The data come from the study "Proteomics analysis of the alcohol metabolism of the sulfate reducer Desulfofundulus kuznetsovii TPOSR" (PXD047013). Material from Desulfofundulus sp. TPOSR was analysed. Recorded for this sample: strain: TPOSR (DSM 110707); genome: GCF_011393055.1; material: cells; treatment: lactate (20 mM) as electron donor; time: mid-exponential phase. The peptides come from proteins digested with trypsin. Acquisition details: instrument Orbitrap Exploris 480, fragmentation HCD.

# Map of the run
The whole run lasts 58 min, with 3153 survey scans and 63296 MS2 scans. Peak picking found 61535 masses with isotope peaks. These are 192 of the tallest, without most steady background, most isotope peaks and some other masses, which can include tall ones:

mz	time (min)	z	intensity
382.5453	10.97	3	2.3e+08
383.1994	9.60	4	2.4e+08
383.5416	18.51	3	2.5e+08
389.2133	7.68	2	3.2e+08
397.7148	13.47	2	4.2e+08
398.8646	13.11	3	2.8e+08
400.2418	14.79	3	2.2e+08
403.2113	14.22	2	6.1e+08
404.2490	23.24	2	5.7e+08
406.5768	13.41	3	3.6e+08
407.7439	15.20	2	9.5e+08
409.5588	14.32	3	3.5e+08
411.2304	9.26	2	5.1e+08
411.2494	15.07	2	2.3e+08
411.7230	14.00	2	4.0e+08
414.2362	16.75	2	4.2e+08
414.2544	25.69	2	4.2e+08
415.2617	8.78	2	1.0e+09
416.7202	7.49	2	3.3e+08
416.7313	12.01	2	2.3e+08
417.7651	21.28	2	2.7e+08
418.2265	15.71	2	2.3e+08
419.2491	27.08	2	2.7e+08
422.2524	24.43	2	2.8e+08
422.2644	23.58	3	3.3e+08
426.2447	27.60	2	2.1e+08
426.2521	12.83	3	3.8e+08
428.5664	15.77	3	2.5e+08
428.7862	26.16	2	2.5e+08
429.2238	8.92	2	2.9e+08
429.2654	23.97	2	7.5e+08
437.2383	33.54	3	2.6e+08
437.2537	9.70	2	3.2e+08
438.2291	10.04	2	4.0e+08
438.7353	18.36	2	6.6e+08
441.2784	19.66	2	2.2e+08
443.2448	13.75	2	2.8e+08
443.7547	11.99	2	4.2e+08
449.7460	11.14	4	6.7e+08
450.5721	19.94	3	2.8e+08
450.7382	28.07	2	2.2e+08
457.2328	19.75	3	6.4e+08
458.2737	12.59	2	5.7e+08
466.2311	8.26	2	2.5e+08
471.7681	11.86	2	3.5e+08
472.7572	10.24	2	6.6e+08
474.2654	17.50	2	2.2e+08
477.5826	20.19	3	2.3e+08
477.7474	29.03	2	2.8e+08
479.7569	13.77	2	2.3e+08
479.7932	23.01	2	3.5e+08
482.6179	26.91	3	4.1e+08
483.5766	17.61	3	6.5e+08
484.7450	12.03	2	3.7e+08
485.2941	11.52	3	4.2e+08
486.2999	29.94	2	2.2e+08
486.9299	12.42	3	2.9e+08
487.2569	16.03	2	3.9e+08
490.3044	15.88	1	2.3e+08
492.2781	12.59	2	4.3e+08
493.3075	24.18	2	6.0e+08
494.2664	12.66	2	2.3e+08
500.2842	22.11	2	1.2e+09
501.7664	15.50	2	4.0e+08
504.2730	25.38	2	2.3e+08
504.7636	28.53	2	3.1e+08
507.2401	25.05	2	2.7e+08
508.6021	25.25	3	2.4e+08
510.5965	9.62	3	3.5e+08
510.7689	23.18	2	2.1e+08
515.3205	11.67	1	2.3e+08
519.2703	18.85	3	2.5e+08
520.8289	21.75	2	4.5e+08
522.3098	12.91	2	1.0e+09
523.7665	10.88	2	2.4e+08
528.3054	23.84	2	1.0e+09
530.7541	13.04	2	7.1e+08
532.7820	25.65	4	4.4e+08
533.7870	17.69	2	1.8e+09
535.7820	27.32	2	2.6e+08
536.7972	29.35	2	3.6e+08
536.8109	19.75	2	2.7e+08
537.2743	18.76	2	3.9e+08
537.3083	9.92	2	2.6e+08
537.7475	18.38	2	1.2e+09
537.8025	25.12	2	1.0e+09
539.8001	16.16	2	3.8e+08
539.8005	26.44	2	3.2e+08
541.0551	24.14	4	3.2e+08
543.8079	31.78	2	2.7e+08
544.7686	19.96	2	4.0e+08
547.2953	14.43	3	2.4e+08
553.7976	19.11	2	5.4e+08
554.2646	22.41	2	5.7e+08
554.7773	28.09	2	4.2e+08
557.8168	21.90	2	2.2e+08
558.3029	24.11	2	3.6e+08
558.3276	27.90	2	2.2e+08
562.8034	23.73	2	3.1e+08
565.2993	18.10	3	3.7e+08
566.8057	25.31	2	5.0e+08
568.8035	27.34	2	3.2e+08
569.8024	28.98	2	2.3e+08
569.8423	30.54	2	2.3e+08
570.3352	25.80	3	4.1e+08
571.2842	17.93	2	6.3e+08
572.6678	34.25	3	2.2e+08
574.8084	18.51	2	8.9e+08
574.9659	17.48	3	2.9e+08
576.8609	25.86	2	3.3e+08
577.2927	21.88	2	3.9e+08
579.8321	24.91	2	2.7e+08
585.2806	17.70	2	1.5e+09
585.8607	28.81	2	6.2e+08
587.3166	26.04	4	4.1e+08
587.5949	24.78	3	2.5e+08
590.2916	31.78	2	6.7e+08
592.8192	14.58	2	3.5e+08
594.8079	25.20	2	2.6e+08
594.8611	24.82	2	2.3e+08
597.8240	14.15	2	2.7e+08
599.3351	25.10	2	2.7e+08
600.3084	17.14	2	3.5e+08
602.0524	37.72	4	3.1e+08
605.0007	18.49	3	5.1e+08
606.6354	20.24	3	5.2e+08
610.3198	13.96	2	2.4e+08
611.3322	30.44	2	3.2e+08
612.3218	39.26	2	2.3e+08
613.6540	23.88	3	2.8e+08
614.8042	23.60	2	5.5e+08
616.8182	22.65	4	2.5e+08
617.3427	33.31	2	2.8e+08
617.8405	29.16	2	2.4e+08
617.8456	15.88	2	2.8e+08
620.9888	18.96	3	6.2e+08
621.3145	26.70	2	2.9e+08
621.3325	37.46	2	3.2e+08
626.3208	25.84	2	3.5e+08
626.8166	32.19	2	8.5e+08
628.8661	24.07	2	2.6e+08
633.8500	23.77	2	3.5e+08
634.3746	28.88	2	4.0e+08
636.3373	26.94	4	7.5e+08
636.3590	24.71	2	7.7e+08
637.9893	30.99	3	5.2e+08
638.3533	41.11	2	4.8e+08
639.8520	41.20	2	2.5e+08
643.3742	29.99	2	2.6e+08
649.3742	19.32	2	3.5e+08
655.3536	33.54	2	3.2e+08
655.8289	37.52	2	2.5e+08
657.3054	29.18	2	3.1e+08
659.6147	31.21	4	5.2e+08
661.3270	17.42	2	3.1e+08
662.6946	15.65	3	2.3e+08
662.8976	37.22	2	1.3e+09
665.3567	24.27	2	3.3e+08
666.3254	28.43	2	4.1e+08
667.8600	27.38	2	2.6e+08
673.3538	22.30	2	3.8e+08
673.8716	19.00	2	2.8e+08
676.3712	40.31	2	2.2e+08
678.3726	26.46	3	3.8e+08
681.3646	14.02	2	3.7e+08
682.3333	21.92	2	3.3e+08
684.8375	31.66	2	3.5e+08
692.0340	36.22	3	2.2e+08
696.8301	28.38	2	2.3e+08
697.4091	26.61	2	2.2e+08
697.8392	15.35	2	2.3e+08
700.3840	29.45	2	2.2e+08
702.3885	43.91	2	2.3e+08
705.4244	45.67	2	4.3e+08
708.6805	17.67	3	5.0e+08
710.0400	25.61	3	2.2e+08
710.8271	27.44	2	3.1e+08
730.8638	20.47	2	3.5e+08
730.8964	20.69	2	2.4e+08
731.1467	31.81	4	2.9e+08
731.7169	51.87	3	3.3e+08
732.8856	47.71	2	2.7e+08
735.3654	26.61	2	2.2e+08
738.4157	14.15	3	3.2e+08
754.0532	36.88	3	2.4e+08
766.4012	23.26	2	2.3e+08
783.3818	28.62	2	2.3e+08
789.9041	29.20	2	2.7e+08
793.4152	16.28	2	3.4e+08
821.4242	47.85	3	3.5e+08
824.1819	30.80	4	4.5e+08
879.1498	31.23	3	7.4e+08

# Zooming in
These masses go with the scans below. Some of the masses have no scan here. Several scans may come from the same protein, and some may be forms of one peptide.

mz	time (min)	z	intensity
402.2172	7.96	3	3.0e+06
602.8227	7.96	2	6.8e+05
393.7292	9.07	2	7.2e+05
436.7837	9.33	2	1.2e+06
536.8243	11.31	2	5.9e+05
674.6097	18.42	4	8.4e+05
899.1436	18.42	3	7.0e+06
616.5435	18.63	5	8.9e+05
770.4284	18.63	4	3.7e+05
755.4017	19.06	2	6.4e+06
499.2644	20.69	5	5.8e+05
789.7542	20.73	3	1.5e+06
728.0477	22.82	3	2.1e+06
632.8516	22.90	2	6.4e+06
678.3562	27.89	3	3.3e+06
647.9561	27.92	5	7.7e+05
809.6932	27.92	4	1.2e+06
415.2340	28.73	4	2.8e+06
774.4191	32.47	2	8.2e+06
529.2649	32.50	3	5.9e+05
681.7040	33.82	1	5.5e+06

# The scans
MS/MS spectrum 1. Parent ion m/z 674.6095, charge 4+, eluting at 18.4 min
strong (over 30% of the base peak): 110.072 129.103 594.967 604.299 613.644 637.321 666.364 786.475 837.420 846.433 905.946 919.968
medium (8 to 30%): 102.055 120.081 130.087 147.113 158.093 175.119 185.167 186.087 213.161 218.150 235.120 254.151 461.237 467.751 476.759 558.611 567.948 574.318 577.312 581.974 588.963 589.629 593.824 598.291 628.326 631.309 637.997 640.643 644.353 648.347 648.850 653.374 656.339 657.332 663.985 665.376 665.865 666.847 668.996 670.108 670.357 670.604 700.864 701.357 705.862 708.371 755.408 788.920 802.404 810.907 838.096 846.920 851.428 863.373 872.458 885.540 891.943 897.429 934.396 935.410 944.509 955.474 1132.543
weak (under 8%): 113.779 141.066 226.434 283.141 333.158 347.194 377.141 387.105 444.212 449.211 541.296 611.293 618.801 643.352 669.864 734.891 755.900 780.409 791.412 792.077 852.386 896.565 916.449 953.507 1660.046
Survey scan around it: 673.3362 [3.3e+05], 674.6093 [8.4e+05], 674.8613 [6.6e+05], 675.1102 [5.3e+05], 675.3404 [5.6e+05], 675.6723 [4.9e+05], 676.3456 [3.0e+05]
ID: GKHRPQFTPHVDTGDHVIVINAEK - 90%
Peak assignments:
147.113 y1
347.194 y3
461.237 y4
574.318 y5
786.475 y7
885.540 y8
648.347 y12++
705.862 y13++
755.408 y14++
872.458 y16++
581.974 y16+++
628.326 y22++++
476.759 b8++
593.824 b10++
643.352 b11++
700.864 b12++
837.420 b15++
558.611 b15+++
905.946 b16++
604.299 b16+++
955.474 b17++
637.321 b17+++
129.103 y1-H2O
130.087 y1-NH3
444.212 y4-NH3
467.751 b8-H2O++
897.429 b16-NH3++
670.108 precursor-H2O++++
670.357 precursor-NH3++++
158.093 int. NA-CO
185.167 int. VI-CO
186.087 int. NA
213.161 int. VI
235.120 int. PH
102.055 immonium E
110.072 immonium H
120.081 immonium F
648.850 y12++ M+1
670.604 precursor-NH3++++ M+1

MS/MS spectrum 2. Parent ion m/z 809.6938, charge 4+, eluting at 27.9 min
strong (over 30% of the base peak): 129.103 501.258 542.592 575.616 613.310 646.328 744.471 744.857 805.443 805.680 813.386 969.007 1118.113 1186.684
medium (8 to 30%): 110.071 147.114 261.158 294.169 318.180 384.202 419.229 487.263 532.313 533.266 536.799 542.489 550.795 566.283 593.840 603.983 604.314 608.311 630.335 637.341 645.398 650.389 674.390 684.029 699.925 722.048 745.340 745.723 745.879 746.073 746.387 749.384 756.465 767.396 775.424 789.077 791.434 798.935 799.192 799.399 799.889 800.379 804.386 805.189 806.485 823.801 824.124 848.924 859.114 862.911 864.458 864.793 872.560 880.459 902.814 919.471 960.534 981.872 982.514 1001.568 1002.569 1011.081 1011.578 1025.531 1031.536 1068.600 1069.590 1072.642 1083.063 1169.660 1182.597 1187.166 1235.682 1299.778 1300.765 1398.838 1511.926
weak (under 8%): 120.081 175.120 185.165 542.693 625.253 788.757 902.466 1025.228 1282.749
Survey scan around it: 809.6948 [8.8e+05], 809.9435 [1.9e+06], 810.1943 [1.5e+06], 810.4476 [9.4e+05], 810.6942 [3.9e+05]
ID: HRPQFTPHVDTGDHVIVINAEKVILTGNK - 99%
Peak assignments:
147.114 y1
261.158 y2
318.180 y3
419.229 y4
532.313 y5
645.398 y6
744.471 y7
872.560 y8
1072.642 y10
1186.684 y11
593.840 y11++
1299.778 y12
650.389 y12++
1398.838 y13
699.925 y13++
1511.926 y14
756.465 y14++
1011.081 y19++
674.390 y19+++
1068.600 y20++
1118.113 y21++
791.434 y22+++
823.801 y23+++
775.424 y28++++
294.169 b2
767.396 b6
384.202 b6++
864.458 b7
501.258 b8++
550.795 b9++
608.311 b10++
744.857 b13++
813.386 b14++
542.592 b14+++
862.911 b15++
575.616 b15+++
919.471 b16++
613.310 b16+++
969.007 b17++
646.328 b17+++
1025.531 b18++
684.029 b18+++
722.048 b19+++
745.723 b20+++
1182.597 b21++
129.103 y1-H2O
1169.660 y11-NH3
1282.749 y12-NH3
1002.569 y19-NH3++
749.384 b6-H2O
804.386 b14-H2O++
805.189 precursor-H2O++++
805.443 precursor-NH3++++
110.071 immonium H
120.081 immonium F
1011.578 y19++ M+1

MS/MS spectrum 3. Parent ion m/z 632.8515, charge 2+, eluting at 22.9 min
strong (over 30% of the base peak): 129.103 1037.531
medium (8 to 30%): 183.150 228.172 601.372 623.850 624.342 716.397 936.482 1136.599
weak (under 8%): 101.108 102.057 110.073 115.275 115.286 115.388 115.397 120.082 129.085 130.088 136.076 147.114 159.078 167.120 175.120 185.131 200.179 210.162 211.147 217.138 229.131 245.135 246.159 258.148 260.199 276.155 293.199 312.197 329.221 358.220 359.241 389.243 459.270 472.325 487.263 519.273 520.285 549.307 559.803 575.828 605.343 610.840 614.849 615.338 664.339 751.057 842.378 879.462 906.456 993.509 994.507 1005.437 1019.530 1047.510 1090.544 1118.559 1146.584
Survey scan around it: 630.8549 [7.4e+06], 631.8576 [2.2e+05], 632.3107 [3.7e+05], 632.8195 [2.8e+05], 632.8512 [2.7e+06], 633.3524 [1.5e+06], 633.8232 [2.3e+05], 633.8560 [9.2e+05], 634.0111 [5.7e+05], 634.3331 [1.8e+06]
ID: KVTGYDELLAR - 99%
Peak assignments:
175.120 y1
246.159 y2
359.241 y3
472.325 y4
601.372 y5
716.397 y6
879.462 y7
936.482 y8
1037.531 y9
519.273 y9++
1136.599 y10
228.172 b2
329.221 b3
549.307 b5
664.339 b6
906.456 b8
1019.530 b9
229.131 y2-NH3
559.803 y10-H2O++
210.162 b2-H2O
211.147 b2-NH3
312.197 b3-NH3
101.108 a1
200.179 a2
623.850 precursor-H2O++
624.342 precursor-NH3++
159.078 int. TG
185.131 int. LA
258.148 int. VTG
102.057 immonium E
136.076 immonium Y

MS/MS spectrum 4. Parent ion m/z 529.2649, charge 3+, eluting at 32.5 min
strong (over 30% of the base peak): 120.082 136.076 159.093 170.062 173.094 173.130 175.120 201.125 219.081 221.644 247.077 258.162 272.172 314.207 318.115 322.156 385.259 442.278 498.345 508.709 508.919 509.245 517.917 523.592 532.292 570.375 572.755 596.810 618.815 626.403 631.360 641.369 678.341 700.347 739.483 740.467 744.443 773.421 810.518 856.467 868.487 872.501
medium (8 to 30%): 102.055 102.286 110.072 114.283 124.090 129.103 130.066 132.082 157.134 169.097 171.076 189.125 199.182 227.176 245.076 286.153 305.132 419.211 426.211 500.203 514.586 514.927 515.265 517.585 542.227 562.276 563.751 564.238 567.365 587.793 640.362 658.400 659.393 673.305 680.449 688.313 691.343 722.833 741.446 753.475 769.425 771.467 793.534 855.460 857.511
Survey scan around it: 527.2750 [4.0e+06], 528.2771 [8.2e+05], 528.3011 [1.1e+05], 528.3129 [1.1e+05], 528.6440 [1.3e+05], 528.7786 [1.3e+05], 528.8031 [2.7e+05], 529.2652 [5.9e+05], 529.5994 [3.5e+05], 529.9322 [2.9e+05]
ID: WYILDATDKPLGR, carrying a calcium ion in place of two protons (+37.947 Da) at an undetermined site - 90%
Peak assignments:
175.120 y1
442.278 y4
221.644 y4++
570.375 y5
562.276 y10++
618.815 y11++
700.347 y12++
691.343 b5
572.755 b9++
563.751 b9-H2O++
564.238 b9-NH3++
322.156 a2
523.592 precursor-NH3+++
136.076 immonium Y
159.093 immonium W

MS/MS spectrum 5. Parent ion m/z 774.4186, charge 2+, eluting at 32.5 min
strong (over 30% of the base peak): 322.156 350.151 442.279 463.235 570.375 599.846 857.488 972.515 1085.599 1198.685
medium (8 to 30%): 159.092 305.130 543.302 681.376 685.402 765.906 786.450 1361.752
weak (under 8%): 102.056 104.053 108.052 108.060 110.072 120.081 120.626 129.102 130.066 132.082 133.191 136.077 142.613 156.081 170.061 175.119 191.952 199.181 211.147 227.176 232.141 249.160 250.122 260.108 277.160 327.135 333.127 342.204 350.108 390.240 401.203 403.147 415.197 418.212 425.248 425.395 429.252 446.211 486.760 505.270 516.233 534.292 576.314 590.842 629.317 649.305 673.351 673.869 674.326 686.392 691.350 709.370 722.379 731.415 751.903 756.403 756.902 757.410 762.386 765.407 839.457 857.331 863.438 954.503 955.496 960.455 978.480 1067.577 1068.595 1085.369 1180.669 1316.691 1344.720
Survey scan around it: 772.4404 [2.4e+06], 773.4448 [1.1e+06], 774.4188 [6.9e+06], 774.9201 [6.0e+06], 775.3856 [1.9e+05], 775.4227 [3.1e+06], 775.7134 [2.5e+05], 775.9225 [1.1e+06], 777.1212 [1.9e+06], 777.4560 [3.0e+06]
Against scan 4, the neutral mass is about 37.95 Da lighter. Shared peaks include scan 4's b5, y1, y4 and y5. Shifted by that mass, divided by the ion's charge: scan 4's y10++ to 543.302, y11++ to 599.846, y12++ to 681.376.
ID: WYILDATDKPLGR - 99%
Peak assignments:
175.119 y1
232.141 y2
442.279 y4
570.375 y5
685.402 y6
786.450 y7
857.488 y8
429.252 y8++
972.515 y9
486.760 y9++
1085.599 y10
543.302 y10++
1198.685 y11
599.846 y11++
1361.752 y12
681.376 y12++
350.151 b2
463.235 b3
576.314 b4
691.350 b5
762.386 b6
863.438 b7
1316.691 b11
425.248 y4-NH3
954.503 y9-H2O
955.496 y9-NH3
534.292 y10-H2O++
1180.669 y11-H2O
590.842 y11-H2O++
1344.720 y12-NH3
960.455 b8-H2O
322.156 a2
765.407 precursor-H2O++
765.906 precursor-NH3++
199.181 int. IL-CO
211.147 int. PL
227.176 int. IL
342.204 int. ILD
390.240 int. YIL
401.203 int. LDAT
403.147 int. DATD
505.270 int. YILD
136.077 immonium Y
159.092 immonium W

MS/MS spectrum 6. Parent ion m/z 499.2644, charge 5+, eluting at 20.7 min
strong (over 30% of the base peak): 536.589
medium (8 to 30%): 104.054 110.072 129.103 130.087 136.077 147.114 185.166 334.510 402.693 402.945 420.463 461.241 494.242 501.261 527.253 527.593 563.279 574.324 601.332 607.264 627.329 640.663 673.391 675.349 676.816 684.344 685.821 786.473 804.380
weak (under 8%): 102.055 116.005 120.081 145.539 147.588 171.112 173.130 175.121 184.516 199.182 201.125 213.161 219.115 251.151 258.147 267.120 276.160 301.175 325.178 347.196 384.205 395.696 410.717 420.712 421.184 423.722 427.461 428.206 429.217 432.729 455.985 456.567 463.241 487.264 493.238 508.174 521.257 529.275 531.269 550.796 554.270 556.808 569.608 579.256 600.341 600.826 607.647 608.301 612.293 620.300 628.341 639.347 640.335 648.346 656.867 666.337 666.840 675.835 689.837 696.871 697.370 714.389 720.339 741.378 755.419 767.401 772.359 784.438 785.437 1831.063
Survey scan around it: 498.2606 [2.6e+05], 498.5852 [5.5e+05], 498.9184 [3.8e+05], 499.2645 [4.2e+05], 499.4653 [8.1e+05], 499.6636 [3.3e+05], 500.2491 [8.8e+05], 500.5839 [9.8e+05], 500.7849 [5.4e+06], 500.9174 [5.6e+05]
ID: HRPQFTPHVDT[Dehydrated]GDHVIVINAEK - 45%; HRPQFTPHVDTGD[Dehydrated]HVIVINAEK - 40%; another sequence or form - 15%
Same sequence; the site is what is uncertain.
Peak assignments under the best match:
147.114 y1
276.160 y2
347.196 y3
461.241 y4
574.324 y5
673.391 y6
786.473 y7
639.347 y12++
696.871 y13++
147.588 b2++
666.337 b5
767.401 b6
384.205 b6++
432.729 b7++
501.261 b8++
334.510 b8+++
550.796 b9++
608.301 b10++
804.380 b14++
536.589 b14+++
569.608 b15+++
640.335 b17+++
129.103 y1-H2O
130.087 y1-NH3
258.147 y2-H2O
648.346 b5-H2O
423.722 b7-H2O++
102.055 immonium E
110.072 immonium H
120.081 immonium F
640.663 b17+++ M+1
697.370 y13++ M+1

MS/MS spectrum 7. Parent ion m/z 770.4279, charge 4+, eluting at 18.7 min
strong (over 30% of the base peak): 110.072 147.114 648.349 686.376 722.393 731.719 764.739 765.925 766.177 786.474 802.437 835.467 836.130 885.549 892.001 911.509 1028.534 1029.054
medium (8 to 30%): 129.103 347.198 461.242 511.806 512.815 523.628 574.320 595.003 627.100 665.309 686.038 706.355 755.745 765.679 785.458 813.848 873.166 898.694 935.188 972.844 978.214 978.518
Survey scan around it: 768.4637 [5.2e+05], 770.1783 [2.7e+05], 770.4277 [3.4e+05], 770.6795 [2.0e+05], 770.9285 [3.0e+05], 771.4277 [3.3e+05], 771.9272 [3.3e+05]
ID: ILRGKHRPQFTPHVDTGDHVIVINAEK as its M+1 isotope - 90%
Peak assignments:
147.114 y1
347.198 y3
461.242 y4
574.320 y5
786.474 y7
885.549 y8
511.806 y9++
648.349 y12++
523.628 b13+++
892.001 b15++
595.003 b15+++
1028.534 b18++
686.038 b18+++
731.719 b19+++
764.739 b20+++
802.437 b21+++
835.467 b22+++
873.166 b23+++
129.103 y1-H2O
765.679 precursor-H2O++++
765.925 precursor-NH3++++
110.072 immonium H
686.376 b18+++ M+1
766.177 precursor-NH3++++ M+1

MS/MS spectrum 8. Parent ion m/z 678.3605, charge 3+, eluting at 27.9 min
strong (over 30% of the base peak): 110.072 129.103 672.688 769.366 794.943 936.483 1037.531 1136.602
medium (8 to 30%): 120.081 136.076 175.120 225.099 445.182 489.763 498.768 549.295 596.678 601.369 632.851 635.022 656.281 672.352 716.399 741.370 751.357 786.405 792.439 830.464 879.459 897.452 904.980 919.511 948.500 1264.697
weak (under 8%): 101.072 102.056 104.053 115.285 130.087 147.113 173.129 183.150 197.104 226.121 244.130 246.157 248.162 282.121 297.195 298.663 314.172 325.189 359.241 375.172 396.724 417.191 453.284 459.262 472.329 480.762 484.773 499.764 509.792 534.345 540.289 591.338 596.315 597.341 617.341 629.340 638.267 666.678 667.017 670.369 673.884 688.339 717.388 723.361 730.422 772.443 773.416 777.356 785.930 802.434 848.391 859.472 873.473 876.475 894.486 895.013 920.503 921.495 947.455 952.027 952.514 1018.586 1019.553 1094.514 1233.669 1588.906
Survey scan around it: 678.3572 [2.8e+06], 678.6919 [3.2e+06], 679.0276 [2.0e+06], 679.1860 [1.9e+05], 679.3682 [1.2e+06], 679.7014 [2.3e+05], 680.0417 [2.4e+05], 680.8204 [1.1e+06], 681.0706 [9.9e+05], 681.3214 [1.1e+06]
Compared with scan 3, this peptide measures about 768.37 Da heavier. Shared peaks include that scan's y3, y4, y5, y6, y7, y8, y9 and y10.
ID: HSGYPGGLKVTGYDELLAR - 90%
Peak assignments:
175.120 y1
246.157 y2
359.241 y3
472.329 y4
601.369 y5
716.399 y6
879.459 y7
936.483 y8
1037.531 y9
1136.602 y10
1264.697 y11
632.851 y11++
794.943 y15++
876.475 y16++
904.980 y17++
948.500 y18++
225.099 b2
282.121 b3
445.182 b4
656.281 b7
769.366 b8
498.768 b10++
549.295 b11++
785.930 y15-H2O++
638.267 b7-H2O
751.357 b8-H2O
489.763 b10-H2O++
540.289 b11-H2O++
197.104 a2
417.191 a4
741.370 a8
672.352 precursor-H2O+++
325.189 int. PGGL
453.284 int. PGGLK
102.056 immonium E
110.072 immonium H
136.076 immonium Y
672.688 precursor-H2O+++ M+1

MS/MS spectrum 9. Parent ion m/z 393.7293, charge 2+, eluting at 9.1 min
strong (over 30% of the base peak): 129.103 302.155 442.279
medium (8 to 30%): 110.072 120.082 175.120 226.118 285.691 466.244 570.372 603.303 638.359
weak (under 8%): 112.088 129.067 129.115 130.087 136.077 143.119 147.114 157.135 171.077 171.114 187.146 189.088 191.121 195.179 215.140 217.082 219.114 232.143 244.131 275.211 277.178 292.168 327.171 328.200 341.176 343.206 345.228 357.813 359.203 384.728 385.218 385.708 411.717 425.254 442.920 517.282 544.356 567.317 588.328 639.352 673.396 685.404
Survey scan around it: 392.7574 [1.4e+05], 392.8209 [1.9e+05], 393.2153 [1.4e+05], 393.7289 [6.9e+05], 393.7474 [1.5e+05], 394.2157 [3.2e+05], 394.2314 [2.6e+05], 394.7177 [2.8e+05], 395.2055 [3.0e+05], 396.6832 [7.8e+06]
Against scan 5, the neutral mass is about 761.38 Da lighter. Shared peaks include scan 5's y1, y2, y4, y5 and y6.
ID: TDKPLGR - 99%
Peak assignments:
175.120 y1
232.143 y2
345.228 y3
442.279 y4
570.372 y5
285.691 y5++
685.404 y6
343.206 y6++
217.082 b2
328.200 y3-NH3
425.254 y4-NH3
277.178 y5-NH3++
327.171 b3-H2O
189.088 a2
384.728 precursor-H2O++
385.218 precursor-NH3++
143.119 int. LG-CO
171.114 int. LG
244.131 int. DK
112.088 immonium R-NH3
129.115 immonium R

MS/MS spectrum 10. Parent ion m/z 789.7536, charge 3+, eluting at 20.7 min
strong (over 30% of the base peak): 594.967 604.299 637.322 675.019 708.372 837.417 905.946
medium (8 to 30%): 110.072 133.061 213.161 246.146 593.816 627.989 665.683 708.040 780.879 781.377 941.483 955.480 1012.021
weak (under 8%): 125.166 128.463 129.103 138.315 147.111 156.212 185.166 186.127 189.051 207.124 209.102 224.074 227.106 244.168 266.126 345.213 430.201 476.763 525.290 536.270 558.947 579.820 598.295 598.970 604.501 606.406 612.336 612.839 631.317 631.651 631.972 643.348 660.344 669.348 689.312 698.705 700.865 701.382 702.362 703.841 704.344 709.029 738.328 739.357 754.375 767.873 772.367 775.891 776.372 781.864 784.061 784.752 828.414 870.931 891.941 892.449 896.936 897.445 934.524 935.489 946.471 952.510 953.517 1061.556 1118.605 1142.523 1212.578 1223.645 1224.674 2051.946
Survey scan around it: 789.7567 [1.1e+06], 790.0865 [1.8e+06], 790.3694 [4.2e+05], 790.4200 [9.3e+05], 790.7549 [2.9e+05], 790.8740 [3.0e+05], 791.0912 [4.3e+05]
Compared with scan 1, this peptide measures about 328.17 Da lighter. Shared peaks include that scan's b8++, b10++, b11++, b12++, b15++, b16++ and b17++. Moved by the same mass, divided by the ion's charge: that scan's y4 to 133.061 (y1 here), y5 to 246.146 (y2 here), y16++ to 708.372 (y13++ here).
ID: GKHRPQFTPHVDTGDHVIVIN - 99%
Peak assignments:
133.061 y1
246.146 y2
345.213 y3
708.372 y13++
186.127 b2
952.510 b8
476.763 b8++
525.290 b9++
593.816 b10++
643.348 b11++
700.865 b12++
837.417 b15++
905.946 b16++
955.480 b17++
1012.021 b18++
1061.556 b19++
935.489 b8-NH3
828.414 b15-H2O++
896.936 b16-H2O++
946.471 b17-H2O++
110.072 immonium H
897.445 b16-H2O++ M+1
953.517 b8 M+1

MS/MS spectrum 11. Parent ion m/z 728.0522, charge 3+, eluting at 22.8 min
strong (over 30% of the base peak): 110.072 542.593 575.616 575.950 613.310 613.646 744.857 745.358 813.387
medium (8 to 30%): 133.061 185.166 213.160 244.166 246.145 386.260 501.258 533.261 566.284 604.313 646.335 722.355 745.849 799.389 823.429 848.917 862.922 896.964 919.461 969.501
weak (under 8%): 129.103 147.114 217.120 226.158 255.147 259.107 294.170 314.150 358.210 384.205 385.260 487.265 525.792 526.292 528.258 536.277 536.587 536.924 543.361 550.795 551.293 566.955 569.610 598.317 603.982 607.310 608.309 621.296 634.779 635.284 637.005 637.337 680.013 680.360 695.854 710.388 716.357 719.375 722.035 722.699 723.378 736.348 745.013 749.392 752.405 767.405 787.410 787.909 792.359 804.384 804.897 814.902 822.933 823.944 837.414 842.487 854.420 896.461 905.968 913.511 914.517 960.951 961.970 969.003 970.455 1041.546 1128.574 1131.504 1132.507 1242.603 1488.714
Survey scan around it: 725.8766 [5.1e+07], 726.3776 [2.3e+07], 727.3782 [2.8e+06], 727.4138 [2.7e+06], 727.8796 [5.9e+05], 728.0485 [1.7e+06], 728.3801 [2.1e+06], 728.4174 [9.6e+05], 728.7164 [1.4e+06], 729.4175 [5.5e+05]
Against scan 10, this peptide measures about 185.10 Da lighter. Recurring here: scan 10's y1 and y2. Moved by the same mass, divided by the ion's charge: that scan's b8 to 767.405 (b6 here), b8++ to 384.205 (b6++ here), b10++ to 501.258 (b8++ here), b11++ to 550.795 (b9++ here), b12++ to 608.309 (b10++ here).
ID: HRPQFTPHVDTGDHVIVIN - 90%
Peak assignments:
133.061 y1
246.145 y2
896.461 y16++
294.170 b2
767.405 b6
384.205 b6++
501.258 b8++
550.795 b9++
608.309 b10++
1488.714 b13
744.857 b13++
813.387 b14++
862.922 b15++
919.461 b16++
969.003 b17++
533.261 y10-NH3++
823.429 y15-H2O++
749.392 b6-H2O
736.348 b13-NH3++
804.384 b14-H2O++
854.420 b15-NH3++
722.035 precursor-H2O+++
110.072 immonium H
551.293 b9++ M+1
745.358 b13++ M+1
969.501 b17++ M+1

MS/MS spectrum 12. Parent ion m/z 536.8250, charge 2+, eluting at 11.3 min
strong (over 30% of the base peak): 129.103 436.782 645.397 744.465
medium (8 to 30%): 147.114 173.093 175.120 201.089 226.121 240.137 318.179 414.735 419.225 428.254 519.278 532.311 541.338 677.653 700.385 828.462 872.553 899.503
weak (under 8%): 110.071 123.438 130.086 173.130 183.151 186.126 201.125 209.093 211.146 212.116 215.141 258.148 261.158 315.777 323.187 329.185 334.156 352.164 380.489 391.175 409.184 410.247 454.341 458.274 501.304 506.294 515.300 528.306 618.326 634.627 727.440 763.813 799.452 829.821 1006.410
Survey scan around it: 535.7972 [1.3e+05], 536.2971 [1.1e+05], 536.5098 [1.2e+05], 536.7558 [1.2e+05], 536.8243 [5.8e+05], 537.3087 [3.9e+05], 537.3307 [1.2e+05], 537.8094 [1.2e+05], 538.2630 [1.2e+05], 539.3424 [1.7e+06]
Against scan 2, this peptide measures about 2163.11 Da lighter. The peaks in common include that scan's y1, y2, y3, y4, y5, y6, y7 and y8.
ID: AEKVILTGNK - 99%
Peak assignments:
147.114 y1
261.158 y2
318.179 y3
419.225 y4
532.311 y5
645.397 y6
744.465 y7
872.553 y8
436.782 y8++
501.304 y9++
201.089 b2
329.185 b3
428.254 b4
541.338 b5
129.103 y1-H2O
130.086 y1-NH3
258.148 y5-NH3++
727.440 y7-NH3
410.247 b4-H2O
173.093 a2
528.306 precursor-NH3++
215.141 int. LT
454.341 int. KVIL

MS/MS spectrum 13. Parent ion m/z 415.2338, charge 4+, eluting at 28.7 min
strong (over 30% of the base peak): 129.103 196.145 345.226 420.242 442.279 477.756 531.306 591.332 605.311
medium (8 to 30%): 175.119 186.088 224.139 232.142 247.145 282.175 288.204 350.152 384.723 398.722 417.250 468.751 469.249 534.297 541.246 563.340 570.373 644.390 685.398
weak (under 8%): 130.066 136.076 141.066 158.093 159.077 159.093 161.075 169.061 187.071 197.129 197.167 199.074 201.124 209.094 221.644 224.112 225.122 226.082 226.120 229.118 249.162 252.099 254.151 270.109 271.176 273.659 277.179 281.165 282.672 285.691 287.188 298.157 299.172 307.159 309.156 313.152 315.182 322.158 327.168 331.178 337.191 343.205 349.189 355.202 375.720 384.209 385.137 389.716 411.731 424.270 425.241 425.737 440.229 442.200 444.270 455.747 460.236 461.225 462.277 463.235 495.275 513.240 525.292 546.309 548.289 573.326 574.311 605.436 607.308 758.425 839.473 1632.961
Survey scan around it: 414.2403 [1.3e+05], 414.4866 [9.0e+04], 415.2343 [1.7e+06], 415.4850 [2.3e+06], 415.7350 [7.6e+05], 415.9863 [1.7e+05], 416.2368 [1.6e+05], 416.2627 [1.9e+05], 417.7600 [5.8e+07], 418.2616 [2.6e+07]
Compared with scan 5, this peptide measures about 110.08 Da heavier. The peaks in common include scan 5's y1, y2, y4, y5 and y6.
ID: KWYILDAT[Dehydrated]DKPLGR - 90%
Peak assignments:
175.119 y1
232.142 y2
345.226 y3
442.279 y4
221.644 y4++
570.373 y5
285.691 y5++
685.398 y6
343.205 y6++
384.723 y7++
839.473 y8
420.242 y8++
477.756 y9++
534.297 y10++
315.182 b2
158.093 b2++
591.332 b4
495.275 b13+++
424.270 y4-H2O
277.179 y5-NH3++
375.720 y7-H2O++
411.731 y8-NH3++
468.751 y9-H2O++
525.292 y10-H2O++
298.157 b2-NH3
460.236 b3-H2O
461.225 b3-NH3
573.326 b4-H2O
287.188 a2
563.340 a4
159.077 int. DA-CO
187.071 int. DA
199.074 int. T[Dehydrated]D
201.124 int. LD-CO
229.118 int. LD
252.099 int. DAT[Dehydrated]-H2O
270.109 int. DAT[Dehydrated]
309.156 int. T[Dehydrated]DK-H2O
322.158 int. WY-CO
327.168 int. T[Dehydrated]DK
350.152 int. WY
385.137 int. DAT[Dehydrated]D
463.235 int. WYI
136.076 immonium Y
159.093 immonium W
469.249 y9-H2O++ M+1

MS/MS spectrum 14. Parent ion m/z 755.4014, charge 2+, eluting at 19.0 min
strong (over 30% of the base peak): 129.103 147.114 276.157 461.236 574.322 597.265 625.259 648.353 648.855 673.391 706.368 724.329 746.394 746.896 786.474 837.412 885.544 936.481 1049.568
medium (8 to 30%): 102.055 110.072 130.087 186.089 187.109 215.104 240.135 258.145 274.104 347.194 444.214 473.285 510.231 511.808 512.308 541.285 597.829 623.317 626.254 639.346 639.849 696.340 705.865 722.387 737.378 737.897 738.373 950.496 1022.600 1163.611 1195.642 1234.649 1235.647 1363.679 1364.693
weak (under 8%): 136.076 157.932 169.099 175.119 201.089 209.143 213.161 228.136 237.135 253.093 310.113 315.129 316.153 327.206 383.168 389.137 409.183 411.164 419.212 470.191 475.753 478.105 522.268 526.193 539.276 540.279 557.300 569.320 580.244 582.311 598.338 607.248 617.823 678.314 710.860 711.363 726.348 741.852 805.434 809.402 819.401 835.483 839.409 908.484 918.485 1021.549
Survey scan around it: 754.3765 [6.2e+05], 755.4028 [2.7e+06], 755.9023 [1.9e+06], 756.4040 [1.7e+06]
Relative to scan 1, the neutral mass is about 1185.62 Da lighter. The peaks in common include that scan's y1, y3, y4, y5, y7, y8, y12++ and y13++.
ID: VDTGDHVIVINAEK - 99%
Peak assignments:
147.114 y1
276.157 y2
347.194 y3
461.236 y4
574.322 y5
673.391 y6
786.474 y7
885.544 y8
1022.600 y9
511.808 y9++
569.320 y10++
597.829 y11++
648.353 y12++
705.865 y13++
215.104 b2
316.153 b3
625.259 b6
724.329 b7
837.412 b8
419.212 b8++
936.481 b9
1049.568 b10
1163.611 b11
582.311 b11++
1234.649 b12
617.823 b12++
1363.679 b13
129.103 y1-H2O
130.087 y1-NH3
258.145 y2-H2O
444.214 y4-NH3
557.300 y5-NH3
639.346 y12-H2O++
470.191 b5-H2O
607.248 b6-H2O
819.401 b8-H2O
187.109 a2
597.265 a6
908.484 a9
746.394 precursor-H2O++
746.896 precursor-NH3++
186.089 int. NA
201.089 int. AE
213.161 int. VI
228.136 int. IN
237.135 int. HV
253.093 int. DH
274.104 int. DTG
310.113 int. GDH
315.129 int. NAE
327.206 int. VIN
409.183 int. GDHV
411.164 int. TGDH
102.055 immonium E
110.072 immonium H
512.308 y9++ M+1
639.849 y12-H2O++ M+1
648.855 y12++ M+1
706.368 y13++ M+1
1235.647 b12 M+1
1364.693 b13 M+1

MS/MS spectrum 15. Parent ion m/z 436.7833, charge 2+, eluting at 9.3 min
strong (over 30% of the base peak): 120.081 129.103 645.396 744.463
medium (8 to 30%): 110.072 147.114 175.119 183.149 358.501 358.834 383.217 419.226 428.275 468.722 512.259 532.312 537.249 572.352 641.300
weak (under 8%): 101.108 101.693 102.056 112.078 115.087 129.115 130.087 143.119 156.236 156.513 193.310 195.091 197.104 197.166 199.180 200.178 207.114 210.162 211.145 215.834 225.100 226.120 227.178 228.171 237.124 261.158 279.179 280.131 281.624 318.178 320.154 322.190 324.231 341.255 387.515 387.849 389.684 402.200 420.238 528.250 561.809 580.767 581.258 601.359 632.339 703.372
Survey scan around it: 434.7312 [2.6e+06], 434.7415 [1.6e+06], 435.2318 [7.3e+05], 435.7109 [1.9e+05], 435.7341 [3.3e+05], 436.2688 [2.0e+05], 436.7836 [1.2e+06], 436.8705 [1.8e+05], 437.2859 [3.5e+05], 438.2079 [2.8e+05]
Compared with scan 12, the neutral mass is about 200.08 Da lighter. Recurring here: that scan's y1, y2, y3, y4, y5, y6 and y7. Moved by the same mass: that scan's b4 to 228.171 (b2 here), b5 to 341.255 (b3 here).
ID: KVILTGNK - 99%
Peak assignments:
147.114 y1
261.158 y2
318.178 y3
419.226 y4
532.312 y5
645.396 y6
744.463 y7
228.171 b2
341.255 b3
129.103 y1-H2O
130.087 y1-NH3
402.200 y4-NH3
210.162 b2-H2O
211.145 b2-NH3
324.231 b3-NH3
101.108 a1
200.178 a2
428.275 precursor-NH3++

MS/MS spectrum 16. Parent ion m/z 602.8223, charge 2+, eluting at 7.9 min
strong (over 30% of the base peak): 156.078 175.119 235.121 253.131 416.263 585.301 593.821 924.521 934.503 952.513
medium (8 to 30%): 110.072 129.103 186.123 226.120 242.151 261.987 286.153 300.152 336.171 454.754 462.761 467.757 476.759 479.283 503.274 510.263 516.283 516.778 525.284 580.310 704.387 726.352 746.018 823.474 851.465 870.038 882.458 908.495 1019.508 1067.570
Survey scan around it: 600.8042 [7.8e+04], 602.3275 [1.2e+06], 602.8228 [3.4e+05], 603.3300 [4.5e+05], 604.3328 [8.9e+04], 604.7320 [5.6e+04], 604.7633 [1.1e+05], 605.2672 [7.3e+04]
Against scan 10, the neutral mass is about 1162.61 Da lighter. Recurring here: that scan's b2, b8, b8++ and b9++.
ID: GKHRPQFTPH - 99%
Peak assignments:
156.078 y1
253.131 y2
726.352 y6
882.458 y7
1019.508 y8
510.263 y8++
186.123 b2
479.283 b4
704.387 b6
851.465 b7
952.513 b8
476.759 b8++
525.284 b9++
235.121 y2-H2O
336.171 y3-H2O
934.503 b8-H2O
467.757 b8-H2O++
516.283 b9-H2O++
516.778 b9-NH3++
823.474 a7
924.521 a8
593.821 precursor-H2O++
226.120 int. PQ
110.072 immonium H

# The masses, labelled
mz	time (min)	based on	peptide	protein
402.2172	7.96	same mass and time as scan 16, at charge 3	GKHRPQFTPH	rplM
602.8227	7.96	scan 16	GKHRPQFTPH	rplM
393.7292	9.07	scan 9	TDKPLGR	rplM
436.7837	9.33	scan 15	KVILTGNK	rplM
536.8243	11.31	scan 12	AEKVILTGNK	rplM
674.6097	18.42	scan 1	GKHRPQFTPHVDTGDHVIVINAEK	rplM
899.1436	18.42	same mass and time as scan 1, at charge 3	GKHRPQFTPHVDTGDHVIVINAEK	rplM
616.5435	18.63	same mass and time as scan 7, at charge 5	ILRGKHRPQFTPHVDTGDHVIVINAEK as its M+1 isotope	rplM
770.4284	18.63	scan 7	ILRGKHRPQFTPHVDTGDHVIVINAEK as its M+1 isotope	rplM
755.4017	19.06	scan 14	VDTGDHVIVINAEK	rplM
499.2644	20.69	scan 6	HRPQFTPHVDT[Dehydrated]GDHVIVINAEK (site uncertain)	rplM
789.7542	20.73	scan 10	GKHRPQFTPHVDTGDHVIVIN	rplM
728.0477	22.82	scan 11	HRPQFTPHVDTGDHVIVIN	rplM
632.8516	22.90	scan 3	KVTGYDELLAR	rplM
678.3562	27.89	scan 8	HSGYPGGLKVTGYDELLAR	rplM
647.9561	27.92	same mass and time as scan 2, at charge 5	HRPQFTPHVDTGDHVIVINAEKVILTGNK	rplM
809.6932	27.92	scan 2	HRPQFTPHVDTGDHVIVINAEKVILTGNK	rplM
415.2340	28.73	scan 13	KWYILDAT[Dehydrated]DKPLGR	rplM
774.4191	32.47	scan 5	WYILDATDKPLGR	rplM
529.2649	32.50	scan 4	WYILDATDKPLGR, carrying a calcium ion in place of two protons (+37.947 Da) at an undetermined site	rplM
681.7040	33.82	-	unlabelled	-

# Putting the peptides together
- Scans 1, 2, 3, 4, 5, 6, 7, 8, 9, 10, 11, 12, 13, 14, 15 and 16: 15 peptides of Large ribosomal subunit protein uL13 (rplM, A0A1M6GB11, Desulfofundulus thermosubterraneus). These scans cover residues 15-28, 36-69 and 78-96 of its 143 residues.